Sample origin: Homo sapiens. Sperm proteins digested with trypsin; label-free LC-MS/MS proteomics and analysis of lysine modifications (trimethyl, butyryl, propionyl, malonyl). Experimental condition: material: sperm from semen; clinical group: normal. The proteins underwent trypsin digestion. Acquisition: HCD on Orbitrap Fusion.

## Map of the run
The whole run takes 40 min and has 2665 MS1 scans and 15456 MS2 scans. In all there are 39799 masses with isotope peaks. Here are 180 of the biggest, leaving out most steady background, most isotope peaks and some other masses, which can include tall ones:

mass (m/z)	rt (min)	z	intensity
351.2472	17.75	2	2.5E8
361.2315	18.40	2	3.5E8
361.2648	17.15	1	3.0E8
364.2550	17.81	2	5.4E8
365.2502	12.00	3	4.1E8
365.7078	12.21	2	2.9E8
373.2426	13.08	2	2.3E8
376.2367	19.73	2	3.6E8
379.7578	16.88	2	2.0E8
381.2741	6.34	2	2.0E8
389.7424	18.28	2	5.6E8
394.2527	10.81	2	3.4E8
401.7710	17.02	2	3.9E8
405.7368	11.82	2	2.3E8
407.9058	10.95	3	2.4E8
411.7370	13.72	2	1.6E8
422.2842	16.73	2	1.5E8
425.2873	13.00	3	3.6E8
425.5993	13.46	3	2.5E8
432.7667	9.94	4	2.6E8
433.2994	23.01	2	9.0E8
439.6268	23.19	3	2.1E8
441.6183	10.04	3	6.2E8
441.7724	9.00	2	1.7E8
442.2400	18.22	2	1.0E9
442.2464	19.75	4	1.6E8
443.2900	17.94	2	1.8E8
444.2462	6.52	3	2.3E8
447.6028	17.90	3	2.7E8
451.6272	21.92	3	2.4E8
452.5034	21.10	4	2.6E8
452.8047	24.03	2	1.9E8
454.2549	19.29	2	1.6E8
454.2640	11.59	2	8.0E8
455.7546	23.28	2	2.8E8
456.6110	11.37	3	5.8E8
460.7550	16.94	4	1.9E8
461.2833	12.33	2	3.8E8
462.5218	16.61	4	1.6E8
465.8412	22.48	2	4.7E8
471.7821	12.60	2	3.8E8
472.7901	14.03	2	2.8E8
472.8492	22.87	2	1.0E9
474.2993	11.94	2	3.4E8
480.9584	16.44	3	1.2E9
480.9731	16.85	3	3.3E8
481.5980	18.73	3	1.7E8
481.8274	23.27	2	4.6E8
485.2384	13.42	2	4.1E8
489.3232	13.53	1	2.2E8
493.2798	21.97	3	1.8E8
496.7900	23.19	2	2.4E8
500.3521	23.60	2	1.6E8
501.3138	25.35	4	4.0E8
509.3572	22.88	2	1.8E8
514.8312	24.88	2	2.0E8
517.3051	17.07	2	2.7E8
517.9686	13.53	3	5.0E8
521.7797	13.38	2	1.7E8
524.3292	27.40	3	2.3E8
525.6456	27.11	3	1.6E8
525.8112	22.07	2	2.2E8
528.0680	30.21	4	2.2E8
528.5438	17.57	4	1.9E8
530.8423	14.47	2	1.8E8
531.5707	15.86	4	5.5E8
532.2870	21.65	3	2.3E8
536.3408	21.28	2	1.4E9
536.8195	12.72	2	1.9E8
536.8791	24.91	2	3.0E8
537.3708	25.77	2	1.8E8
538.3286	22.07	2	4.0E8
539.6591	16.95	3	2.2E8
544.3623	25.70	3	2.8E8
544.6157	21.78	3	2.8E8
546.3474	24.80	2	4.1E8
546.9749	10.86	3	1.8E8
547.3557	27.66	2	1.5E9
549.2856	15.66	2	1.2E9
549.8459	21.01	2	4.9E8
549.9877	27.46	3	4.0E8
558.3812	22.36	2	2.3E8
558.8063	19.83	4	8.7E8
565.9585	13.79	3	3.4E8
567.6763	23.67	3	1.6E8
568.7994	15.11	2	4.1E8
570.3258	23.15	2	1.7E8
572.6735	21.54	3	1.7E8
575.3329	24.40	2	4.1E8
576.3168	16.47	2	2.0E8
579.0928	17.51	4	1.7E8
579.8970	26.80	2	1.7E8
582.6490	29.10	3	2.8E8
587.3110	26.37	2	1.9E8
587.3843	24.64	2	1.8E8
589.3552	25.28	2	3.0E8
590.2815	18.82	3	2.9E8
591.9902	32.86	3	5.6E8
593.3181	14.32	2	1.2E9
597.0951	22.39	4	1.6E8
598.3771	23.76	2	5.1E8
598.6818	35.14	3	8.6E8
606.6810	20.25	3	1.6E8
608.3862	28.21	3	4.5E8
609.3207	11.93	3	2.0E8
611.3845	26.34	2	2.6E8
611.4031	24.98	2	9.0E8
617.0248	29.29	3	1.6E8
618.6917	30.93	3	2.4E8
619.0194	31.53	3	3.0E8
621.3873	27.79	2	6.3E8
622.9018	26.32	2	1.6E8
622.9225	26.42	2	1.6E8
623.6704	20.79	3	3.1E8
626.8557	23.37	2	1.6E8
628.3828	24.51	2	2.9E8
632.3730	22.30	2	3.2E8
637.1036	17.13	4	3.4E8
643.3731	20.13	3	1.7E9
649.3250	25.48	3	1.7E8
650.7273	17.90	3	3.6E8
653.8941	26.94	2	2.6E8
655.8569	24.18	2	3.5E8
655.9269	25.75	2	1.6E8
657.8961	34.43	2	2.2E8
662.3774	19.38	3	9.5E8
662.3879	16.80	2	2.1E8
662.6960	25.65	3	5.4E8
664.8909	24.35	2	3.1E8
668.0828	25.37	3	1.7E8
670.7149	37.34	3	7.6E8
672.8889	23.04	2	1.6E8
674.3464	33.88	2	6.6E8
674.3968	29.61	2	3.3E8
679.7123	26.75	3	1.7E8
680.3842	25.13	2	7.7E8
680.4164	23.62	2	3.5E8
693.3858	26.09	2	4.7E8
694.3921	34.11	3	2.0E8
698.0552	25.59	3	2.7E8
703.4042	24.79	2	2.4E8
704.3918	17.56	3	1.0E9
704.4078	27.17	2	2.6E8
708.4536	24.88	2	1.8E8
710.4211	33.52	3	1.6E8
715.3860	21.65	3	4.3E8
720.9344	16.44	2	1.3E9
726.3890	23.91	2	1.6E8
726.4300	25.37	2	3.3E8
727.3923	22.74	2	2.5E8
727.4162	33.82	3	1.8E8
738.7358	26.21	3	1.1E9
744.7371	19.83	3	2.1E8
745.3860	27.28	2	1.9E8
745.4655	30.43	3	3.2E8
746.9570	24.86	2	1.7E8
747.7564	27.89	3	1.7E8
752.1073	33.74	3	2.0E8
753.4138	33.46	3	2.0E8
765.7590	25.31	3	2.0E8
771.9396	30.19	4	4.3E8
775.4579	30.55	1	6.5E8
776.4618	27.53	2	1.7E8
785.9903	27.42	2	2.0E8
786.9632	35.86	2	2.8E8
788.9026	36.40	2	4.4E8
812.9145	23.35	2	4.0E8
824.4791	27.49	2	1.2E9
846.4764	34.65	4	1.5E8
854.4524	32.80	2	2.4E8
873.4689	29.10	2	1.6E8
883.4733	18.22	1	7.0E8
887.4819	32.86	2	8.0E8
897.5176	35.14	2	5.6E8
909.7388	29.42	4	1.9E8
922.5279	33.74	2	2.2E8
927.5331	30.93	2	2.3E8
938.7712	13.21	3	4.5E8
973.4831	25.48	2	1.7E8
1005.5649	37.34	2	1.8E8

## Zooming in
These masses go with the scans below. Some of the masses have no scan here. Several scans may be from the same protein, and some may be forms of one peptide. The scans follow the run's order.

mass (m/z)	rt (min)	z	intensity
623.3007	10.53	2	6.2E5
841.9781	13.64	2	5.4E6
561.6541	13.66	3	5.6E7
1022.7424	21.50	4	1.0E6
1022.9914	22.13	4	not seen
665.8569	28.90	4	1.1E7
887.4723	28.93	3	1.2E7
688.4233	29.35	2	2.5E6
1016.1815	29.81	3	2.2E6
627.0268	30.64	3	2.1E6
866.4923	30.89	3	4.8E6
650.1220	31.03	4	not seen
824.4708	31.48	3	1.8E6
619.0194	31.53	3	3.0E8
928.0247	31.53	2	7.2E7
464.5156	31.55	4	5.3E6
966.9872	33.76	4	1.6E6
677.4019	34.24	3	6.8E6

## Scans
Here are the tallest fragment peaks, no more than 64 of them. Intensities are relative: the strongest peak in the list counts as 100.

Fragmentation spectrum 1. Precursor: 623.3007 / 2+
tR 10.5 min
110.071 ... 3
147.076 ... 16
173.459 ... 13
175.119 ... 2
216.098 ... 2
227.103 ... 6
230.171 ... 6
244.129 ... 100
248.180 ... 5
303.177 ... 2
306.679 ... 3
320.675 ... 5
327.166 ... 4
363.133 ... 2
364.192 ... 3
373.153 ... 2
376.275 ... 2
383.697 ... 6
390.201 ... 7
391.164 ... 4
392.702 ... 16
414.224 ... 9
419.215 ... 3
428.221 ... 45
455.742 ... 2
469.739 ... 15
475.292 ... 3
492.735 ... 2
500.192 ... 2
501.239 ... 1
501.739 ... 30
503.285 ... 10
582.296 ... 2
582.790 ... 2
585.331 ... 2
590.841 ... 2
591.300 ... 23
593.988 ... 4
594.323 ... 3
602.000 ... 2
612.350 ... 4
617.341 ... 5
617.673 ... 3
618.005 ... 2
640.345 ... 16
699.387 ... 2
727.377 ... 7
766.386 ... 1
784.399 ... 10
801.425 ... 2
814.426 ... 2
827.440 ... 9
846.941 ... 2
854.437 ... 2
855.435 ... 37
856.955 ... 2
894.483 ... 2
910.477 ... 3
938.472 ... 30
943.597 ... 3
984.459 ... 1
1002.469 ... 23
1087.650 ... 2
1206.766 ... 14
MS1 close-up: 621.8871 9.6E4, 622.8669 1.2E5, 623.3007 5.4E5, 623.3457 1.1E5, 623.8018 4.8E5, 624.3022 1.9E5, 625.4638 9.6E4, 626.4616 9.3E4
Matches:
1) (tmt)-C(cam)IHSGAM(ox)PQ (99%)
From: A-kinase anchor protein 4 (AKAP4, Q5JQC9)
Marked peaks:
y2	244.129
b6^2	428.221
b6	855.435
b7^2	501.739
b7-CH4SO	938.472
precursor-CH4SO^2	591.300
b7	1002.469
b5^2	392.702
y1	147.076
b3	640.345
b5	784.399
b2	503.285
a6	827.440
b4	727.377
b1	390.201
intact tag	230.171
y2-NH3	227.103
b5-H2O^2	383.697
a3	612.350
y3	391.164
y3-CH4SO	327.166
b6-H2O^2	419.215
a2	475.292
b4^2	364.192
imm H	110.071
b7-H2O^2	492.735
internal SGAM(ox)	363.133
internal SGA	216.098
y3-H2O	373.153
b7-H2O	984.459
b5-H2O	766.386

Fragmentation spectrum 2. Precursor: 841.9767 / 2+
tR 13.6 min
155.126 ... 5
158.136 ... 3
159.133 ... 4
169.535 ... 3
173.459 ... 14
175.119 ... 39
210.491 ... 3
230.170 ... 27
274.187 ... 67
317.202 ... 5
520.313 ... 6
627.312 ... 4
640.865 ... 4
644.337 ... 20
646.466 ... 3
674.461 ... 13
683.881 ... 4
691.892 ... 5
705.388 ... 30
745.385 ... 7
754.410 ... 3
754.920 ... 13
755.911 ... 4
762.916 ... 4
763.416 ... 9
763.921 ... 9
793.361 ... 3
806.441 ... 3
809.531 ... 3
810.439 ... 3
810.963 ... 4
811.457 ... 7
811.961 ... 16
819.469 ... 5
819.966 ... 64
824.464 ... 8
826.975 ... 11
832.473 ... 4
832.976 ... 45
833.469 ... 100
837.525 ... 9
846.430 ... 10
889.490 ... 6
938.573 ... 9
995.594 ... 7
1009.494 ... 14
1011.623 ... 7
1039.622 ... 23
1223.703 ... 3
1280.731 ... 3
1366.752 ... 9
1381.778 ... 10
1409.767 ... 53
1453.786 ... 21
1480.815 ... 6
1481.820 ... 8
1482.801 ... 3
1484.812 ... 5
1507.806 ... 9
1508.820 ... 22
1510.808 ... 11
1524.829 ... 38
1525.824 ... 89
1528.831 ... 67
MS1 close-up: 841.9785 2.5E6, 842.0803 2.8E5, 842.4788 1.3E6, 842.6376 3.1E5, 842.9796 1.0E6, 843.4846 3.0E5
Matches:
1) (tmt)-SK(tmt)YTTPSGEVR (99%)
From: Puromycin-sensitive aminopeptidase (NPEPPS, P55786) (or a close relative)
Marked peaks:
precursor-NH3^2	833.469
y2	274.187
b9	1409.767
precursor-H2O^2	832.976
y1	175.119
b9^2	705.388
intact tag	230.170
b5	1039.622
y6	644.337
y9	1009.494
b10^2	754.920
b2	674.461
a9	1381.778
y8	846.430
b3	837.525
b4	938.573
y10	1366.752
a5	1011.623
y7	745.385
b5^2	520.313
b1	317.202
y10^2	683.881
y6-NH3	627.312
b8^2	640.865
a2	646.466
b7	1223.703
a3	809.531
b8	1280.731

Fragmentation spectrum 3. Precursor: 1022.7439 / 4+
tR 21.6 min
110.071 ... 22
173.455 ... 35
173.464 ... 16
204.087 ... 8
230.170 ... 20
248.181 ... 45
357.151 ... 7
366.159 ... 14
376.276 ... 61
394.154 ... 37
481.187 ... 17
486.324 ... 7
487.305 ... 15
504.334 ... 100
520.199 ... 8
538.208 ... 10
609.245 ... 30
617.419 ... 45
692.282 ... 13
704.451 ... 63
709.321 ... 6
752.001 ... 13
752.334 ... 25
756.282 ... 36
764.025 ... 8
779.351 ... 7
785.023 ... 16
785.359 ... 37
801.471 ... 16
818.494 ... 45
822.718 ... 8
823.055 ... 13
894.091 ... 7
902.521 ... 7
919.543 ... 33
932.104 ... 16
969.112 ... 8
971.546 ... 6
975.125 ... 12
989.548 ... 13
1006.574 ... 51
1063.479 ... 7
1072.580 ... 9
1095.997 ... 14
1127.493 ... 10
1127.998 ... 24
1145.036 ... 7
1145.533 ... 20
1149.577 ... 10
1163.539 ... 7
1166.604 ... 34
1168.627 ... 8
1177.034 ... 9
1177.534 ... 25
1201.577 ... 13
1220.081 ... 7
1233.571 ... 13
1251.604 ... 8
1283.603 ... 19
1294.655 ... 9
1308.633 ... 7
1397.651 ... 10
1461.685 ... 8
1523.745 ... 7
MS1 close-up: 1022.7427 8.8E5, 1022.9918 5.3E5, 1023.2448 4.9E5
Matches:
1) (tmt)-C(cam)IHSGAMPQNYQDSLGHEVIVNNQC(cam)STNSLQK(tmt) (90%)
From: A-kinase anchor protein 4 (AKAP4, Q5JQC9)
Marked peaks:
y2	504.334
y4	704.451
y1	376.276
y7	1006.574
y5	818.494
y3	617.419
b19^3	785.359
y8	1166.604
y6	919.543
b19^2	1177.534
b18^3	752.334
b18^2	1127.998
imm H	110.071
intact tag	230.170
b21^2	1283.603
y5-NH3	801.471
b23^3	932.104
y2-NH3	487.305
b20^3	823.055
y7-NH3	989.548
y31^3	1233.571
b23^2	1397.651
y8-NH3	1149.577
y9	1294.655
b24^2	1461.685
b17^2	1063.479
y6-NH3	902.521
internal NNQ	357.151
b22^3	894.091
b17^3	709.321

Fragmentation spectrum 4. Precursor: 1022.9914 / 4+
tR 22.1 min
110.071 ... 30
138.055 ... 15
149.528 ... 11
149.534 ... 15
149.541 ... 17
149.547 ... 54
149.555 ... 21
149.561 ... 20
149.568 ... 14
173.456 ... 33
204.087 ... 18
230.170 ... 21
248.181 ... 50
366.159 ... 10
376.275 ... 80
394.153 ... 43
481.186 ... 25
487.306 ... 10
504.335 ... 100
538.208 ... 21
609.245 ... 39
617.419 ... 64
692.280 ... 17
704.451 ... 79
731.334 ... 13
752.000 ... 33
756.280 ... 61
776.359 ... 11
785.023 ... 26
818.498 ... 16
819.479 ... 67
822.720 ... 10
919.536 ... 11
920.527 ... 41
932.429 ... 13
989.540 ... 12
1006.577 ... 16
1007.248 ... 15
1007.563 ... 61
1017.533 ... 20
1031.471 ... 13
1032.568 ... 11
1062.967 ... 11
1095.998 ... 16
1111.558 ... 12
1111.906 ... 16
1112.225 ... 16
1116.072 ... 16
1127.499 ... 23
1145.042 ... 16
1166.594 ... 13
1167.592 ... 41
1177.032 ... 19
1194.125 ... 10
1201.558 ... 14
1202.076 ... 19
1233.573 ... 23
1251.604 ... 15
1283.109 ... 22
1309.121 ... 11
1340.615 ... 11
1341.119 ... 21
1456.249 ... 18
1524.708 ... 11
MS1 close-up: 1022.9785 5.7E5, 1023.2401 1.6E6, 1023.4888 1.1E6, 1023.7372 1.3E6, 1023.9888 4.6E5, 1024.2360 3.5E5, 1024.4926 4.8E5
Compared with scan 3, the neutral mass is about 0.99 Da heavier. Shared peaks include that scan's y1, y2, y3 and y4. Moved by the same mass: scan 3's y5 to 819.479, y6 to 920.527, y7 to 1007.563, y8 to 1167.592.
Matches:
1) (tmt)-C(cam)IHSGAMPQNYQDSLGHEVIVNNQC(cam)STN(deam)SLQK(tmt) (55%)
2) (tmt)-C(cam)IHSGAMPQNYQDSLGHEVIVN(deam)NQC(cam)STNSLQK(tmt) (10%)
3) (tmt)-C(cam)IHSGAMPQN(deam)YQDSLGHEVIVNNQC(cam)STNSLQK(tmt) (5%)
The peaks do not settle the modification site.
From: A-kinase anchor protein 4 (AKAP4, Q5JQC9), if the peptide is right
Marked peaks, assuming the first:
y2	504.335
y1	376.275
y4	704.451
y5	819.479
y3	617.419
y7	1007.563
y8	1167.592
y6	920.527
imm H	110.071
intact tag	230.170
y7-H2O	989.540
y2-NH3	487.306

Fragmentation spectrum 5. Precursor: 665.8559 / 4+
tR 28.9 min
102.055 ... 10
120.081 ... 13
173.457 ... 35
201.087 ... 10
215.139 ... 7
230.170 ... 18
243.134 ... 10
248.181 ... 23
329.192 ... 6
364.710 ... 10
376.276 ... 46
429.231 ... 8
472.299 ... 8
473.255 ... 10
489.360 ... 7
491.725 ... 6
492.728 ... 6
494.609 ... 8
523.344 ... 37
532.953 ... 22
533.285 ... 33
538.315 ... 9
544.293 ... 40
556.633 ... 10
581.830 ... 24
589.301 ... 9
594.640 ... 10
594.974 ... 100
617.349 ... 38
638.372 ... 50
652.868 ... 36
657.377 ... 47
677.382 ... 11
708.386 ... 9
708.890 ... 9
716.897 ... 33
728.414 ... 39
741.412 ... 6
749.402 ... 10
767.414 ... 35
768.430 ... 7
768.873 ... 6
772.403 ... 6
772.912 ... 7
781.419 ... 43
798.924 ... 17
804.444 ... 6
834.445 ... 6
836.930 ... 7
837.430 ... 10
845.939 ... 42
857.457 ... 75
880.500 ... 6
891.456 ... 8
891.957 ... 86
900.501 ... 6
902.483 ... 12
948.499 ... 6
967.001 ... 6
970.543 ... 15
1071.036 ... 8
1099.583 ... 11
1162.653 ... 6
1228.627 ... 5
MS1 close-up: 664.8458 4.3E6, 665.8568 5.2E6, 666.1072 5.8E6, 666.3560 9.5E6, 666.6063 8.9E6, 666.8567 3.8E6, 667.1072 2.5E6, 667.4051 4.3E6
Matches:
1) (tmt)-DGAALAELEEQAASANK(tmt)PNFR (99%)
From: A-kinase anchor protein 4 (AKAP4, Q5JQC9)
Marked peaks:
b7	857.457
b5	657.377
y12^2	781.419
y13^2	845.939
b4	544.293
b6	728.414
y9^2	617.349
y10^2	652.868
y4	533.285
y11^2	716.897
y8^2	581.830
intact tag	230.170
b8	970.543
imm F	120.081
y14^2	902.483
b9	1099.583
imm E	102.055
y13-NH3^2	837.430
internal AE	201.087
b3	473.255
internal EL	243.134
y11-NH3^2 iso1	708.890
y7^2	538.315
y11-NH3^2	708.386
y13-H2O^2	836.930
y12-NH3^2	772.912
internal EL-CO	215.139
y8	1162.653
y15^2	967.001
b10	1228.627

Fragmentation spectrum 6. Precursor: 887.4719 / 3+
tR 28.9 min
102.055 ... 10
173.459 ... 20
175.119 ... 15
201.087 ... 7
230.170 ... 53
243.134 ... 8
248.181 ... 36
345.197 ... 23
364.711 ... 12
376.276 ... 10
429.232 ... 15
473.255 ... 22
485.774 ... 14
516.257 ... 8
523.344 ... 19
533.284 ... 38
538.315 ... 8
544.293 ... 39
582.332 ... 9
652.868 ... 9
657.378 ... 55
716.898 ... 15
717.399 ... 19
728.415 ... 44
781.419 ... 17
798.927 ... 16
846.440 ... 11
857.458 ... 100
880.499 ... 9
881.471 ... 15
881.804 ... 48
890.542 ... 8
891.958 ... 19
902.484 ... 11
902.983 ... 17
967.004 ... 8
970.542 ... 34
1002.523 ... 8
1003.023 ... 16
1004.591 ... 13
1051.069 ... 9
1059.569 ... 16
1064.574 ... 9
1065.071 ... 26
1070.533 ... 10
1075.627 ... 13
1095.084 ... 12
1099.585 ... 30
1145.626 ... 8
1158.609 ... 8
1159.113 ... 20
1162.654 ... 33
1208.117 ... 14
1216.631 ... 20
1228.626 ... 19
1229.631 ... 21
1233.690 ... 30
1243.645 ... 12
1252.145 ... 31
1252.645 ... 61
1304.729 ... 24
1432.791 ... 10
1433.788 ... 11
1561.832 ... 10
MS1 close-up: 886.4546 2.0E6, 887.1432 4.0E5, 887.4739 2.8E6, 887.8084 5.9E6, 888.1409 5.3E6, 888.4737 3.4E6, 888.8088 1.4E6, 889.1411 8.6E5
The same neutral mass as scan 5, in a different charge state and at about the same time. Recurring here: scan 5's y4, y7^2, y8, y10^2, y11^2, y12^2, y14^2 and y15^2.
Matches:
1) (tmt)-DGAALAELEEQAASANK(tmt)PNFR (99%)
From: A-kinase anchor protein 4 (AKAP4, Q5JQC9)
Marked peaks:
b7	857.458
b5	657.378
intact tag	230.170
precursor-NH3^3	881.804
b6	728.415
b4	544.293
y4	533.284
b8	970.542
y8	1162.654
y9	1233.690
b9	1099.585
y10	1304.729
b1	345.197
b3	473.255
b10 iso1	1229.631
y20^2 iso1	1159.113
b10	1228.626
y11^2 iso1	717.399
y14^2 iso1	902.983
y12^2	781.419
y16^2 iso1	1003.023
y1	175.119
precursor-H2O^3	881.471
y11^2	716.898
y7	1075.627
y6	1004.591
b20^2	1243.645
y11 iso1	1433.788
y14^2	902.484
y11	1432.791
y12	1561.832
imm E	102.055
y10^2	652.868
b17^2	1064.574
y5	890.542
y20^2	1158.609
internal EL	243.134
y4-NH3	516.257
y8-NH3	1145.626
y15^2	967.004
y7^2	538.315
y16^2	1002.523
internal AE	201.087

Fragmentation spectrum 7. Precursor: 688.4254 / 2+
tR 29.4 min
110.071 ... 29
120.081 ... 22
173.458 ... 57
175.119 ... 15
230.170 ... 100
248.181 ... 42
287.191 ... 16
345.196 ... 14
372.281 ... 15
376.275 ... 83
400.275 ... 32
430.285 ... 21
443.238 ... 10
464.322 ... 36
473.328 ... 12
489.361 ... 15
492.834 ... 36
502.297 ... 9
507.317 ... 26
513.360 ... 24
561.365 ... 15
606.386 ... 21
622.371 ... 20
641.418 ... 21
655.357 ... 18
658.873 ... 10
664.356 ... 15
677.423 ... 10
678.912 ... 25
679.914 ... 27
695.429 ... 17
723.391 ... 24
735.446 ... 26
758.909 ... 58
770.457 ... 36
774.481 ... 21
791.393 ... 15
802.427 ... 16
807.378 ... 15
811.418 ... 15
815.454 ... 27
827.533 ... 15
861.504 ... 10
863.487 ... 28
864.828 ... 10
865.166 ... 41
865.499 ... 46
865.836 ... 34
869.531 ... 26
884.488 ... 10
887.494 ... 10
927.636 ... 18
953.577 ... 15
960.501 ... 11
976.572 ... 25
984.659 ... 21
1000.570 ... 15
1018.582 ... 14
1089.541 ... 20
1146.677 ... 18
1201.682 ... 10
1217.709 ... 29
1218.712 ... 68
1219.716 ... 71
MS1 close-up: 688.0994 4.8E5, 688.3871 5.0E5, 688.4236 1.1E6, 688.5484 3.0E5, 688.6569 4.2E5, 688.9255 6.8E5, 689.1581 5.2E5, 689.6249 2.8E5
Matches:
1) (tmt)-GLLQEVMK(tmt) (99%)
From: A-kinase anchor protein 4 (AKAP4, Q5JQC9)
Marked peaks:
intact tag	230.170
y1	376.275
b5	770.457
b2	400.275
y5	863.487
precursor-NH3^2	679.914
b6	869.531
y2	507.317
y6	976.572
b3	513.360
y3	606.386
b4	641.418
b1	287.191
b7	1000.570
a2	372.281

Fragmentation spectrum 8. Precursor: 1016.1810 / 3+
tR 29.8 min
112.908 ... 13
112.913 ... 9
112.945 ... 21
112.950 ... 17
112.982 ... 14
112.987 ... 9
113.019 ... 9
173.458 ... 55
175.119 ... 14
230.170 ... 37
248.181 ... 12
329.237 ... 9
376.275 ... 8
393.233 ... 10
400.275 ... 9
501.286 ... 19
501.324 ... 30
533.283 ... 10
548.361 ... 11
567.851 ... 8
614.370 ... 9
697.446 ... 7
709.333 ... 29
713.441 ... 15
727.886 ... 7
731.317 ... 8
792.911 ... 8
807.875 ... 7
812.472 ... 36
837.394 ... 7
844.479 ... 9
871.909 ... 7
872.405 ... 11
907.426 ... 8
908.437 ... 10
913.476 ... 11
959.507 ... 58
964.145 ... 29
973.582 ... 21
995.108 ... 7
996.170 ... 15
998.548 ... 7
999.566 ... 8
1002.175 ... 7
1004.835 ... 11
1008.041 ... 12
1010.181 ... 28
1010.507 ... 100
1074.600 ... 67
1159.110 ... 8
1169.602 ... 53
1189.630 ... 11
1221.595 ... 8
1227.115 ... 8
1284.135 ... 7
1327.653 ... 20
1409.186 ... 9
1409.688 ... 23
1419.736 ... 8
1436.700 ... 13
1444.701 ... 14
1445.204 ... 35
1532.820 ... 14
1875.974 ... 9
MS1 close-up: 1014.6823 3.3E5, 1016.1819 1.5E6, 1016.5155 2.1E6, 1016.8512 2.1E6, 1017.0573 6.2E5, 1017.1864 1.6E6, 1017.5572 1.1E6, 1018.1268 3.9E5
Matches:
1) (tmt)-YSNDGAALAELEEQAASANK(tmt)PNFR with a sodium ion in place of a proton (+21.982 Da) (unlocalised) (40%)
From: A-kinase anchor protein 4 (AKAP4, Q5JQC9), if the peptide is right
Marked peaks:
precursor-NH3^3	1010.507
y20^2	1169.602
intact tag	230.170
b4	709.333
precursor-H2O^3	1010.181
y23^2	1327.653
y1	175.119
b23^2	1436.700
y14^2	913.476
b7	908.437
y4	533.283
b1	393.233
y21^2	1227.115
b10	1221.595
b6	837.394
y22^2	1284.135

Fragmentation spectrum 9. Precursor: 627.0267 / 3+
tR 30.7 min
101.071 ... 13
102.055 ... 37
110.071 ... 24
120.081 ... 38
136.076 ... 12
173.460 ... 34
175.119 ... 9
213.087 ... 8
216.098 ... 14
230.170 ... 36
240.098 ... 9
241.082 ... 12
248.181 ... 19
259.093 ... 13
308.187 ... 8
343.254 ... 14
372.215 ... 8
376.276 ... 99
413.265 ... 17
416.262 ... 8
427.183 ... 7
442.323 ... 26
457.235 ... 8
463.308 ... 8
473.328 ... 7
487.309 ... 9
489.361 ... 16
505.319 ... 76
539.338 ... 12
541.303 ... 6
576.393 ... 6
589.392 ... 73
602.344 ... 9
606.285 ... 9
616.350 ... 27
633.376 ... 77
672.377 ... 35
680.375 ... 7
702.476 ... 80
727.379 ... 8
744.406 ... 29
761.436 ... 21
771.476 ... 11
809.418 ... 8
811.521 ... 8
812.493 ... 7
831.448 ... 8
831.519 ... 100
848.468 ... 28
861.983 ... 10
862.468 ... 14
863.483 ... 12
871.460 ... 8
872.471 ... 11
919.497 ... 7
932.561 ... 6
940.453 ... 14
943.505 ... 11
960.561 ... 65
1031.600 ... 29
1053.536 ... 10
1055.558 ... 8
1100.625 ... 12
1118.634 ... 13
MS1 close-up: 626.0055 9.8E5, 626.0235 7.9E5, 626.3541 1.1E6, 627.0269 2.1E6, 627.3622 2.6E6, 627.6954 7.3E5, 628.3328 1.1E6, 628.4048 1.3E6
Matches:
1) (tmt)-IVFLEEASQQEK(tmt) (99%)
From: Guanine deaminase (GDA, Q9Y2T3)
Marked peaks:
b5	831.519
y1	376.276
b4	702.476
y3	633.376
y2	505.319
b3	589.392
b6	960.561
imm F	120.081
imm E	102.055
intact tag	230.170
y4-NH3	744.406
b7	1031.600
y5	848.468
y3-NH3	616.350
b2	442.323
y4	761.436
internal SQ	216.098
b1	343.254
b8	1118.634
internal EE	259.093
imm Q	101.071
b8-H2O	1100.625
internal EE-H2O	241.082
y2-H2O	487.309
y4-H2O^2	372.215
y5-NH3	831.448
y3-H2O^2	308.187
y6	919.497
a6	932.561

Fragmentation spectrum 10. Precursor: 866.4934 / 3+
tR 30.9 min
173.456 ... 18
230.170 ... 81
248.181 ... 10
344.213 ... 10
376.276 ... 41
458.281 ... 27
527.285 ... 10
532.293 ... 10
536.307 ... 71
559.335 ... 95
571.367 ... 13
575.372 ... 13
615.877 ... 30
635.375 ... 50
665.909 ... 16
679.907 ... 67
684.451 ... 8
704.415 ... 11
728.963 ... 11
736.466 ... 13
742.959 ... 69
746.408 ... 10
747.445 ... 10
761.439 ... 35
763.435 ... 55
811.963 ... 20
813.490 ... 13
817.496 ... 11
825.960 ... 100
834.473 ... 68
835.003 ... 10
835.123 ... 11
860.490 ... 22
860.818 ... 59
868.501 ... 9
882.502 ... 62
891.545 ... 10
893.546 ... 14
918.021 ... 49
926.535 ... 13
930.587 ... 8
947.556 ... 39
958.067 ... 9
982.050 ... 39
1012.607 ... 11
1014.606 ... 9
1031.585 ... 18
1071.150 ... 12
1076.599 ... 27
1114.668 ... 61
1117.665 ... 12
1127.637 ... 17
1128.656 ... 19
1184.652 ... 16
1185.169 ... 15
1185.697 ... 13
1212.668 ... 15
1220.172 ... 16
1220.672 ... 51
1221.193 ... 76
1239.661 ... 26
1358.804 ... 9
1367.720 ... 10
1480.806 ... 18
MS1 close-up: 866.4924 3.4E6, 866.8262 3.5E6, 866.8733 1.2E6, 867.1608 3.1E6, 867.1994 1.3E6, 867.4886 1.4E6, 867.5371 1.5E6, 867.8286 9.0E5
Matches:
1) (tmt)-NSTIK(tmt)DLQYELAQVC(cam)K(tmt) (99%)
From: Dynein regulatory complex subunit 4 (GAS8, O95995)
Marked peaks:
b10^2	825.960
b6^2	559.335
intact tag	230.170
y2	536.307
y5	834.473
b8^2	679.907
b11^2	882.502
precursor-NH3^3	860.818
y4	763.435
y3	635.375
b12^2	918.021
y1	376.276
b13^2	982.050
y6	947.556
b9^2	761.439
b7^2	615.877
y7	1076.599
y8	1239.661
precursor-H2O^3	860.490
y10	1480.806
b14^2	1031.585
y15^2	1127.637
b6	1117.665
b1	344.213
y4-NH3	746.408
b3	532.293
y9	1367.720
b8	1358.804

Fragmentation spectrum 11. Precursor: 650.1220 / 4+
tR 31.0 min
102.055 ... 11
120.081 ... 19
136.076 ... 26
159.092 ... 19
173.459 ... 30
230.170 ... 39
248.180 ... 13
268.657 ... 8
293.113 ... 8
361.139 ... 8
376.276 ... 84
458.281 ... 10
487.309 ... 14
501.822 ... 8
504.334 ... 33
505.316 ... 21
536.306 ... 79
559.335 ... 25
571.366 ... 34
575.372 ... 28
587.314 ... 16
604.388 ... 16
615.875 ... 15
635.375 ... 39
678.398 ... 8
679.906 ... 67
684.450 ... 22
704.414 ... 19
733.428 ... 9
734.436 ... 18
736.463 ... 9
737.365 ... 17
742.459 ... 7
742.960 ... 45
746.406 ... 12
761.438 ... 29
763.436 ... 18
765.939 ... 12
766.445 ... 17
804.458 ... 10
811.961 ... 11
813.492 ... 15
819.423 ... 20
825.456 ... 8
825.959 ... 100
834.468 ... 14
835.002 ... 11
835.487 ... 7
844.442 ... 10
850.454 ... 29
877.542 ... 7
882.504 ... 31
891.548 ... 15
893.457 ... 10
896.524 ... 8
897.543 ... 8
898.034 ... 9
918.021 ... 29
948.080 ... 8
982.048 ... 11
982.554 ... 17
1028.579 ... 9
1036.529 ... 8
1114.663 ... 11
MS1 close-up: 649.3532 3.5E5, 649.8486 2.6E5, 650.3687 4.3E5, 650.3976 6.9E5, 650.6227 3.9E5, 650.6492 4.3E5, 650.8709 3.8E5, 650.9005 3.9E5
Same neutral mass as scan 10, in a different charge state and at about the same time. The peaks in common include scan 10's b11^2, b12^2, b13^2, y1, y2, y3, y4 and y5.
Matches:
1) (tmt)-NSTIK(tmt)DLQYELAQVC(cam)K(tmt) (99%)
From: Dynein regulatory complex subunit 4 (GAS8, O95995)
Marked peaks:
b10^2	825.959
y1	376.276
y2	536.306
b8^2	679.906
intact tag	230.170
y3	635.375
b11^2	882.504
b12^2	918.021
b9^2	761.438
imm Y	136.076
b6^2	559.335
y4	763.436
b13^2 iso1	982.554
b7^2	615.875
y5	834.468
y4-NH3	746.406
b13^2	982.048
imm E	102.055
b5^2	501.822
y2^2	268.657
internal YE	293.113

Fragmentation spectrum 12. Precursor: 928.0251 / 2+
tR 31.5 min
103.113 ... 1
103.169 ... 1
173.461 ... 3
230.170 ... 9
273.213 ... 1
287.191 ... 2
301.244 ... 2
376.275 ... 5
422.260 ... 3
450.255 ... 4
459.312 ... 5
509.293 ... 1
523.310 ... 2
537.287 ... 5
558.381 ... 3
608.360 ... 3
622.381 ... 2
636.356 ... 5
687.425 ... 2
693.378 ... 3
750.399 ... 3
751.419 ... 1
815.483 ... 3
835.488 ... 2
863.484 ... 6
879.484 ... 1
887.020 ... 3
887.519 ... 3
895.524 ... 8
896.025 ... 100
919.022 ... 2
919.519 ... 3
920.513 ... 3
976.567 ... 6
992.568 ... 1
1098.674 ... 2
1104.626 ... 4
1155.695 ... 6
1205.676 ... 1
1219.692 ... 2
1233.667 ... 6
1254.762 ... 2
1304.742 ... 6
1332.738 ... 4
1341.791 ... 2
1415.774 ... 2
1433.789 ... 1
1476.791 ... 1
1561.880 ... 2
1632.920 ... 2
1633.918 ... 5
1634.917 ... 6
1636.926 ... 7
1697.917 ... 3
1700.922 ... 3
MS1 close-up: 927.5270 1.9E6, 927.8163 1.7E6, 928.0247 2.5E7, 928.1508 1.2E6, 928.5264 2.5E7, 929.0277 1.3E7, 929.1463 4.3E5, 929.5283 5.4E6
Matches:
1) (tmt)-GYSVGGLLQEVM(ox)K(tmt) (99%)
From: A-kinase anchor protein 4 (AKAP4, Q5JQC9)
Marked peaks:
precursor-CH4SO^2	896.025
intact tag	230.170
b10	1233.667
b7	863.484
y9-CH4SO	1155.695
b8	976.567
a11	1304.742
b3	537.287
y1	376.275
b4	636.356
y2-CH4SO	459.312
b11	1332.738
b9	1104.626
b2	450.255
b6	750.399
y5-CH4SO	815.483
a4	608.360
a2	422.260
b5	693.378
precursor-NH3^2	919.519
y3-CH4SO	558.381
y11-CH4SO	1341.791
b1	287.191
y9	1219.692
y4-CH4SO	687.425
y10-CH4SO	1254.762
y2	523.310
a7	835.488
precursor-H2O^2	919.022
y8-CH4SO	1098.674
b12-CH4SO	1415.774
y3	622.381
y4	751.419
y6	992.568
y5	879.484
a10	1205.676
a3	509.293

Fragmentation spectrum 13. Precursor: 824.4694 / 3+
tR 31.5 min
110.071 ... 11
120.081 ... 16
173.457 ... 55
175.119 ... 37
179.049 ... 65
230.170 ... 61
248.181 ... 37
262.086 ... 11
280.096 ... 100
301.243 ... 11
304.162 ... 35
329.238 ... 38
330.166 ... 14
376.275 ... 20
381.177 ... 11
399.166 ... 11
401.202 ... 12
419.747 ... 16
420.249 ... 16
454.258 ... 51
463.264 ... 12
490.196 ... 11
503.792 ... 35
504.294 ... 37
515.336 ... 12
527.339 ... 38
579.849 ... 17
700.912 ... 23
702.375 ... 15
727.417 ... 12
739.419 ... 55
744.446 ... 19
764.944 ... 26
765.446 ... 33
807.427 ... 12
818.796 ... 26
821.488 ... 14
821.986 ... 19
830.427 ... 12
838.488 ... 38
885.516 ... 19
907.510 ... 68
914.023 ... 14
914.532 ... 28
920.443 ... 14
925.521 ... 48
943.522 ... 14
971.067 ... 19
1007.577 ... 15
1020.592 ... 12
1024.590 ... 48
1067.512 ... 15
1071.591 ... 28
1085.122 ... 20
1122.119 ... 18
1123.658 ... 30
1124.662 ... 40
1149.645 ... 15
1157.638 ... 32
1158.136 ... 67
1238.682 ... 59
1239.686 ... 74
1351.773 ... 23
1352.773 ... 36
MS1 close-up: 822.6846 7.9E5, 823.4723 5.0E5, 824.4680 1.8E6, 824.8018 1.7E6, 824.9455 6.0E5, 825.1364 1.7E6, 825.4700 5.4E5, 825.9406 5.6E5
Matches:
1) (tmt)-TQVNK(tmt)ELEQLQGLVEER (99%)
From: Cilia- and flagella-associated protein 119 (CFAP119, A1A4V9)
Marked peaks:
intact tag	230.170
y8-H2O	925.521
y1	175.119
y2	304.162
b9^2 iso1	765.446
y9	1071.591
b12^2 iso1	914.532
precursor-NH3^3	818.796
b9^2	764.944
b8^2	700.912
b10^2 iso1	821.986
b11^2	885.516
b6^2	579.849
y6	702.375
b12^2	914.023
b10^2	821.488
y8	943.522
y8-H2O^2	463.264
y7	830.427
b5^2	515.336

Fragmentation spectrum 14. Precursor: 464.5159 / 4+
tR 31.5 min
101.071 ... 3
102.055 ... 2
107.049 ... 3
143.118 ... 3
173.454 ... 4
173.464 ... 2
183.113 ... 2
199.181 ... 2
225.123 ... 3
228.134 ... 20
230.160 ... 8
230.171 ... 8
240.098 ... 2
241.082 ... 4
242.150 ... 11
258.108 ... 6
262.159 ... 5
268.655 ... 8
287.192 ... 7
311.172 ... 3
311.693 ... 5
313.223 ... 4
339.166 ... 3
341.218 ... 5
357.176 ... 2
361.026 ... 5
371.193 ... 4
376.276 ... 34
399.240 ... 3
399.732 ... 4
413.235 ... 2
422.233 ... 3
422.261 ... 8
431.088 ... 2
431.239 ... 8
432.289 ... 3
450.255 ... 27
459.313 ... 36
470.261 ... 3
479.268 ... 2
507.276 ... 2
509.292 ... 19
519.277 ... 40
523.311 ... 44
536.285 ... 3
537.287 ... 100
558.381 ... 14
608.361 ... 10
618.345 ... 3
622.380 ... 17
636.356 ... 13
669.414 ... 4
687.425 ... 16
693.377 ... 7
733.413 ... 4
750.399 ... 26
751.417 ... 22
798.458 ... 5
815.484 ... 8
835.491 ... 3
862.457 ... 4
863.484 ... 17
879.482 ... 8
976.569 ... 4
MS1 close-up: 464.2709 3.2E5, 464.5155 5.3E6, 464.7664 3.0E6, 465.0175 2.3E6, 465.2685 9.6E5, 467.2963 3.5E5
Same neutral mass as scan 12, at another charge and at about the same time. Recurring here: that scan's b6, b7, b8, y1, y2, y3, y4 and y5.
Matches:
1) (tmt)-GYSVGGLLQEVM(ox)K(tmt) (99%)
From: A-kinase anchor protein 4 (AKAP4, Q5JQC9)
Marked peaks:
b3	537.287
y2	523.311
b3-H2O	519.277
y2-CH4SO	459.313
y1	376.276
b2	450.255
b6	750.399
y4	751.417
internal GGL	228.134
a3	509.292
b7	863.484
y3	622.380
y4-CH4SO	687.425
y3-CH4SO	558.381
b4	636.356
internal LQ	242.150
a4	608.361
a2	422.261
y5-CH4SO	815.484
y5	879.482
y5-H2O^2	431.239
intact tag	230.171
y2-CH4SO^2	230.160
b5	693.377
b1	287.192
internal QE	258.108
y2^2	262.159
y3^2	311.693
internal GGLL	341.218
y5-NH3	862.457
internal LQE	371.193
b8	976.569
y4-H2O	733.413
a7	835.491
internal LQEV	470.261
b4-H2O	618.345
imm Q	101.071
internal QEV-H2O	339.166
imm E	102.055
internal QE-H2O	240.098
internal QEV	357.176

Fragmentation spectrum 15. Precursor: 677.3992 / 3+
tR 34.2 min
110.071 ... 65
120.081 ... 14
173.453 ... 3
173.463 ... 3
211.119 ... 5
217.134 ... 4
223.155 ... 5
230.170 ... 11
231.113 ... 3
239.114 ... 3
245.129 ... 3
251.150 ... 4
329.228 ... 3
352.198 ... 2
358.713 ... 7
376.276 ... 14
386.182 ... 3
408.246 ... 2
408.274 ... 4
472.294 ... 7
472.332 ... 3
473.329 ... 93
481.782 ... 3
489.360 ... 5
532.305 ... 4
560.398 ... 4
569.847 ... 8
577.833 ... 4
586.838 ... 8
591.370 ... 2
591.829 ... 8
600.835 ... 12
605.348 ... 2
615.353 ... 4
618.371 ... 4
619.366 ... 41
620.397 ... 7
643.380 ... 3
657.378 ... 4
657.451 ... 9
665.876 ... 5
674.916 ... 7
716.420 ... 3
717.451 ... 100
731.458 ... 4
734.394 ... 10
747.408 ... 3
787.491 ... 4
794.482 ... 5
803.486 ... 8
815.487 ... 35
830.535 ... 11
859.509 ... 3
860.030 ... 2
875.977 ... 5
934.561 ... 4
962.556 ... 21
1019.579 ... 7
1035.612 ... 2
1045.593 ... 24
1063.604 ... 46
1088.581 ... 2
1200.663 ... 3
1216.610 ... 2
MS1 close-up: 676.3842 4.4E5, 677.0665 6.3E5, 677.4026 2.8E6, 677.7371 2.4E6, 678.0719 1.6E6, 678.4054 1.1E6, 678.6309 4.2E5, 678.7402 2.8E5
Matches:
1) (tmt)-ELFPVFTHLPFPK(tmt) (99%)
From: Bombesin receptor-activated protein C6orf89 (C6orf89, Q6UWU4)
Marked peaks:
y4	717.451
y2	473.329
imm H	110.071
b7	1063.604
b3	619.366
b5	815.487
b7-H2O	1045.593
b6	962.556
imm F	120.081
y1	376.276
b8^2	600.835
intact tag	230.170
y5	830.535
b8-H2O^2	591.829
y3	620.397
b2	472.294
internal HL-CO	223.155
internal TH-CO	211.119
a6	934.561
internal FP-CO	217.134
a5	787.491
internal HL	251.150
b9^2	657.378
internal TH	239.114
internal FP	245.129
b4	716.420
b8	1200.663
internal FTH	386.182
a3	591.370
internal THL	352.198
a7	1035.612

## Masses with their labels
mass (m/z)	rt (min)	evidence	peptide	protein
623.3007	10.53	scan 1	(tmt)-C(cam)IHSGAM(ox)PQ	AKAP4
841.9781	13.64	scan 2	(tmt)-SK(tmt)YTTPSGEVR	NPEPPS (or a close relative)
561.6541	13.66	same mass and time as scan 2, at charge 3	(tmt)-SK(tmt)YTTPSGEVR	NPEPPS (or a close relative)
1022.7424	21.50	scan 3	(tmt)-C(cam)IHSGAMPQNYQDSLGHEVIVNNQC(cam)STNSLQK(tmt)	AKAP4
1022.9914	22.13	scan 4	(tmt)-C(cam)IHSGAMPQNYQDSLGHEVIVNNQC(cam)STN(deam)SLQK(tmt) (uncertain)	AKAP4, if the peptide is right
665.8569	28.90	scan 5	(tmt)-DGAALAELEEQAASANK(tmt)PNFR	AKAP4
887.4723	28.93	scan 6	(tmt)-DGAALAELEEQAASANK(tmt)PNFR	AKAP4
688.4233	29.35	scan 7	(tmt)-GLLQEVMK(tmt)	AKAP4
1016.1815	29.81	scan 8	(tmt)-YSNDGAALAELEEQAASANK(tmt)PNFR plus a sodium ion in place of a proton (+21.982 Da), site not determined (only a guess)	AKAP4, if the peptide is right
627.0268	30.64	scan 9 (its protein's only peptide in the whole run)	(tmt)-IVFLEEASQQEK(tmt)	GDA (rests on one peptide)
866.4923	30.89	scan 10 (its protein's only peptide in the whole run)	(tmt)-NSTIK(tmt)DLQYELAQVC(cam)K(tmt)	GAS8 (rests on one peptide)
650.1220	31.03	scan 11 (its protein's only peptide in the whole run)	(tmt)-NSTIK(tmt)DLQYELAQVC(cam)K(tmt)	GAS8 (rests on one peptide)
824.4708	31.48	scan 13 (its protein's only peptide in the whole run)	(tmt)-TQVNK(tmt)ELEQLQGLVEER	CFAP119 (rests on one peptide)
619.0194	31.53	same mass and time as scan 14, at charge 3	(tmt)-GYSVGGLLQEVM(ox)K(tmt)	AKAP4
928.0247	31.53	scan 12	(tmt)-GYSVGGLLQEVM(ox)K(tmt)	AKAP4
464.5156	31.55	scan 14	(tmt)-GYSVGGLLQEVM(ox)K(tmt)	AKAP4
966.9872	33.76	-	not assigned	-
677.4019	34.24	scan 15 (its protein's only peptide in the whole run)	(tmt)-ELFPVFTHLPFPK(tmt)	C6orf89 (rests on one peptide)

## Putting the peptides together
- Scans 1, 3, 5, 6, 7, 12 and 14: 5 peptides of A-kinase anchor protein 4 (AKAP4, Q5JQC9). These scans cover residues 717-737, 741-772 and 815-827 of its 854 residues. Scans 4 and 8 may belong here too.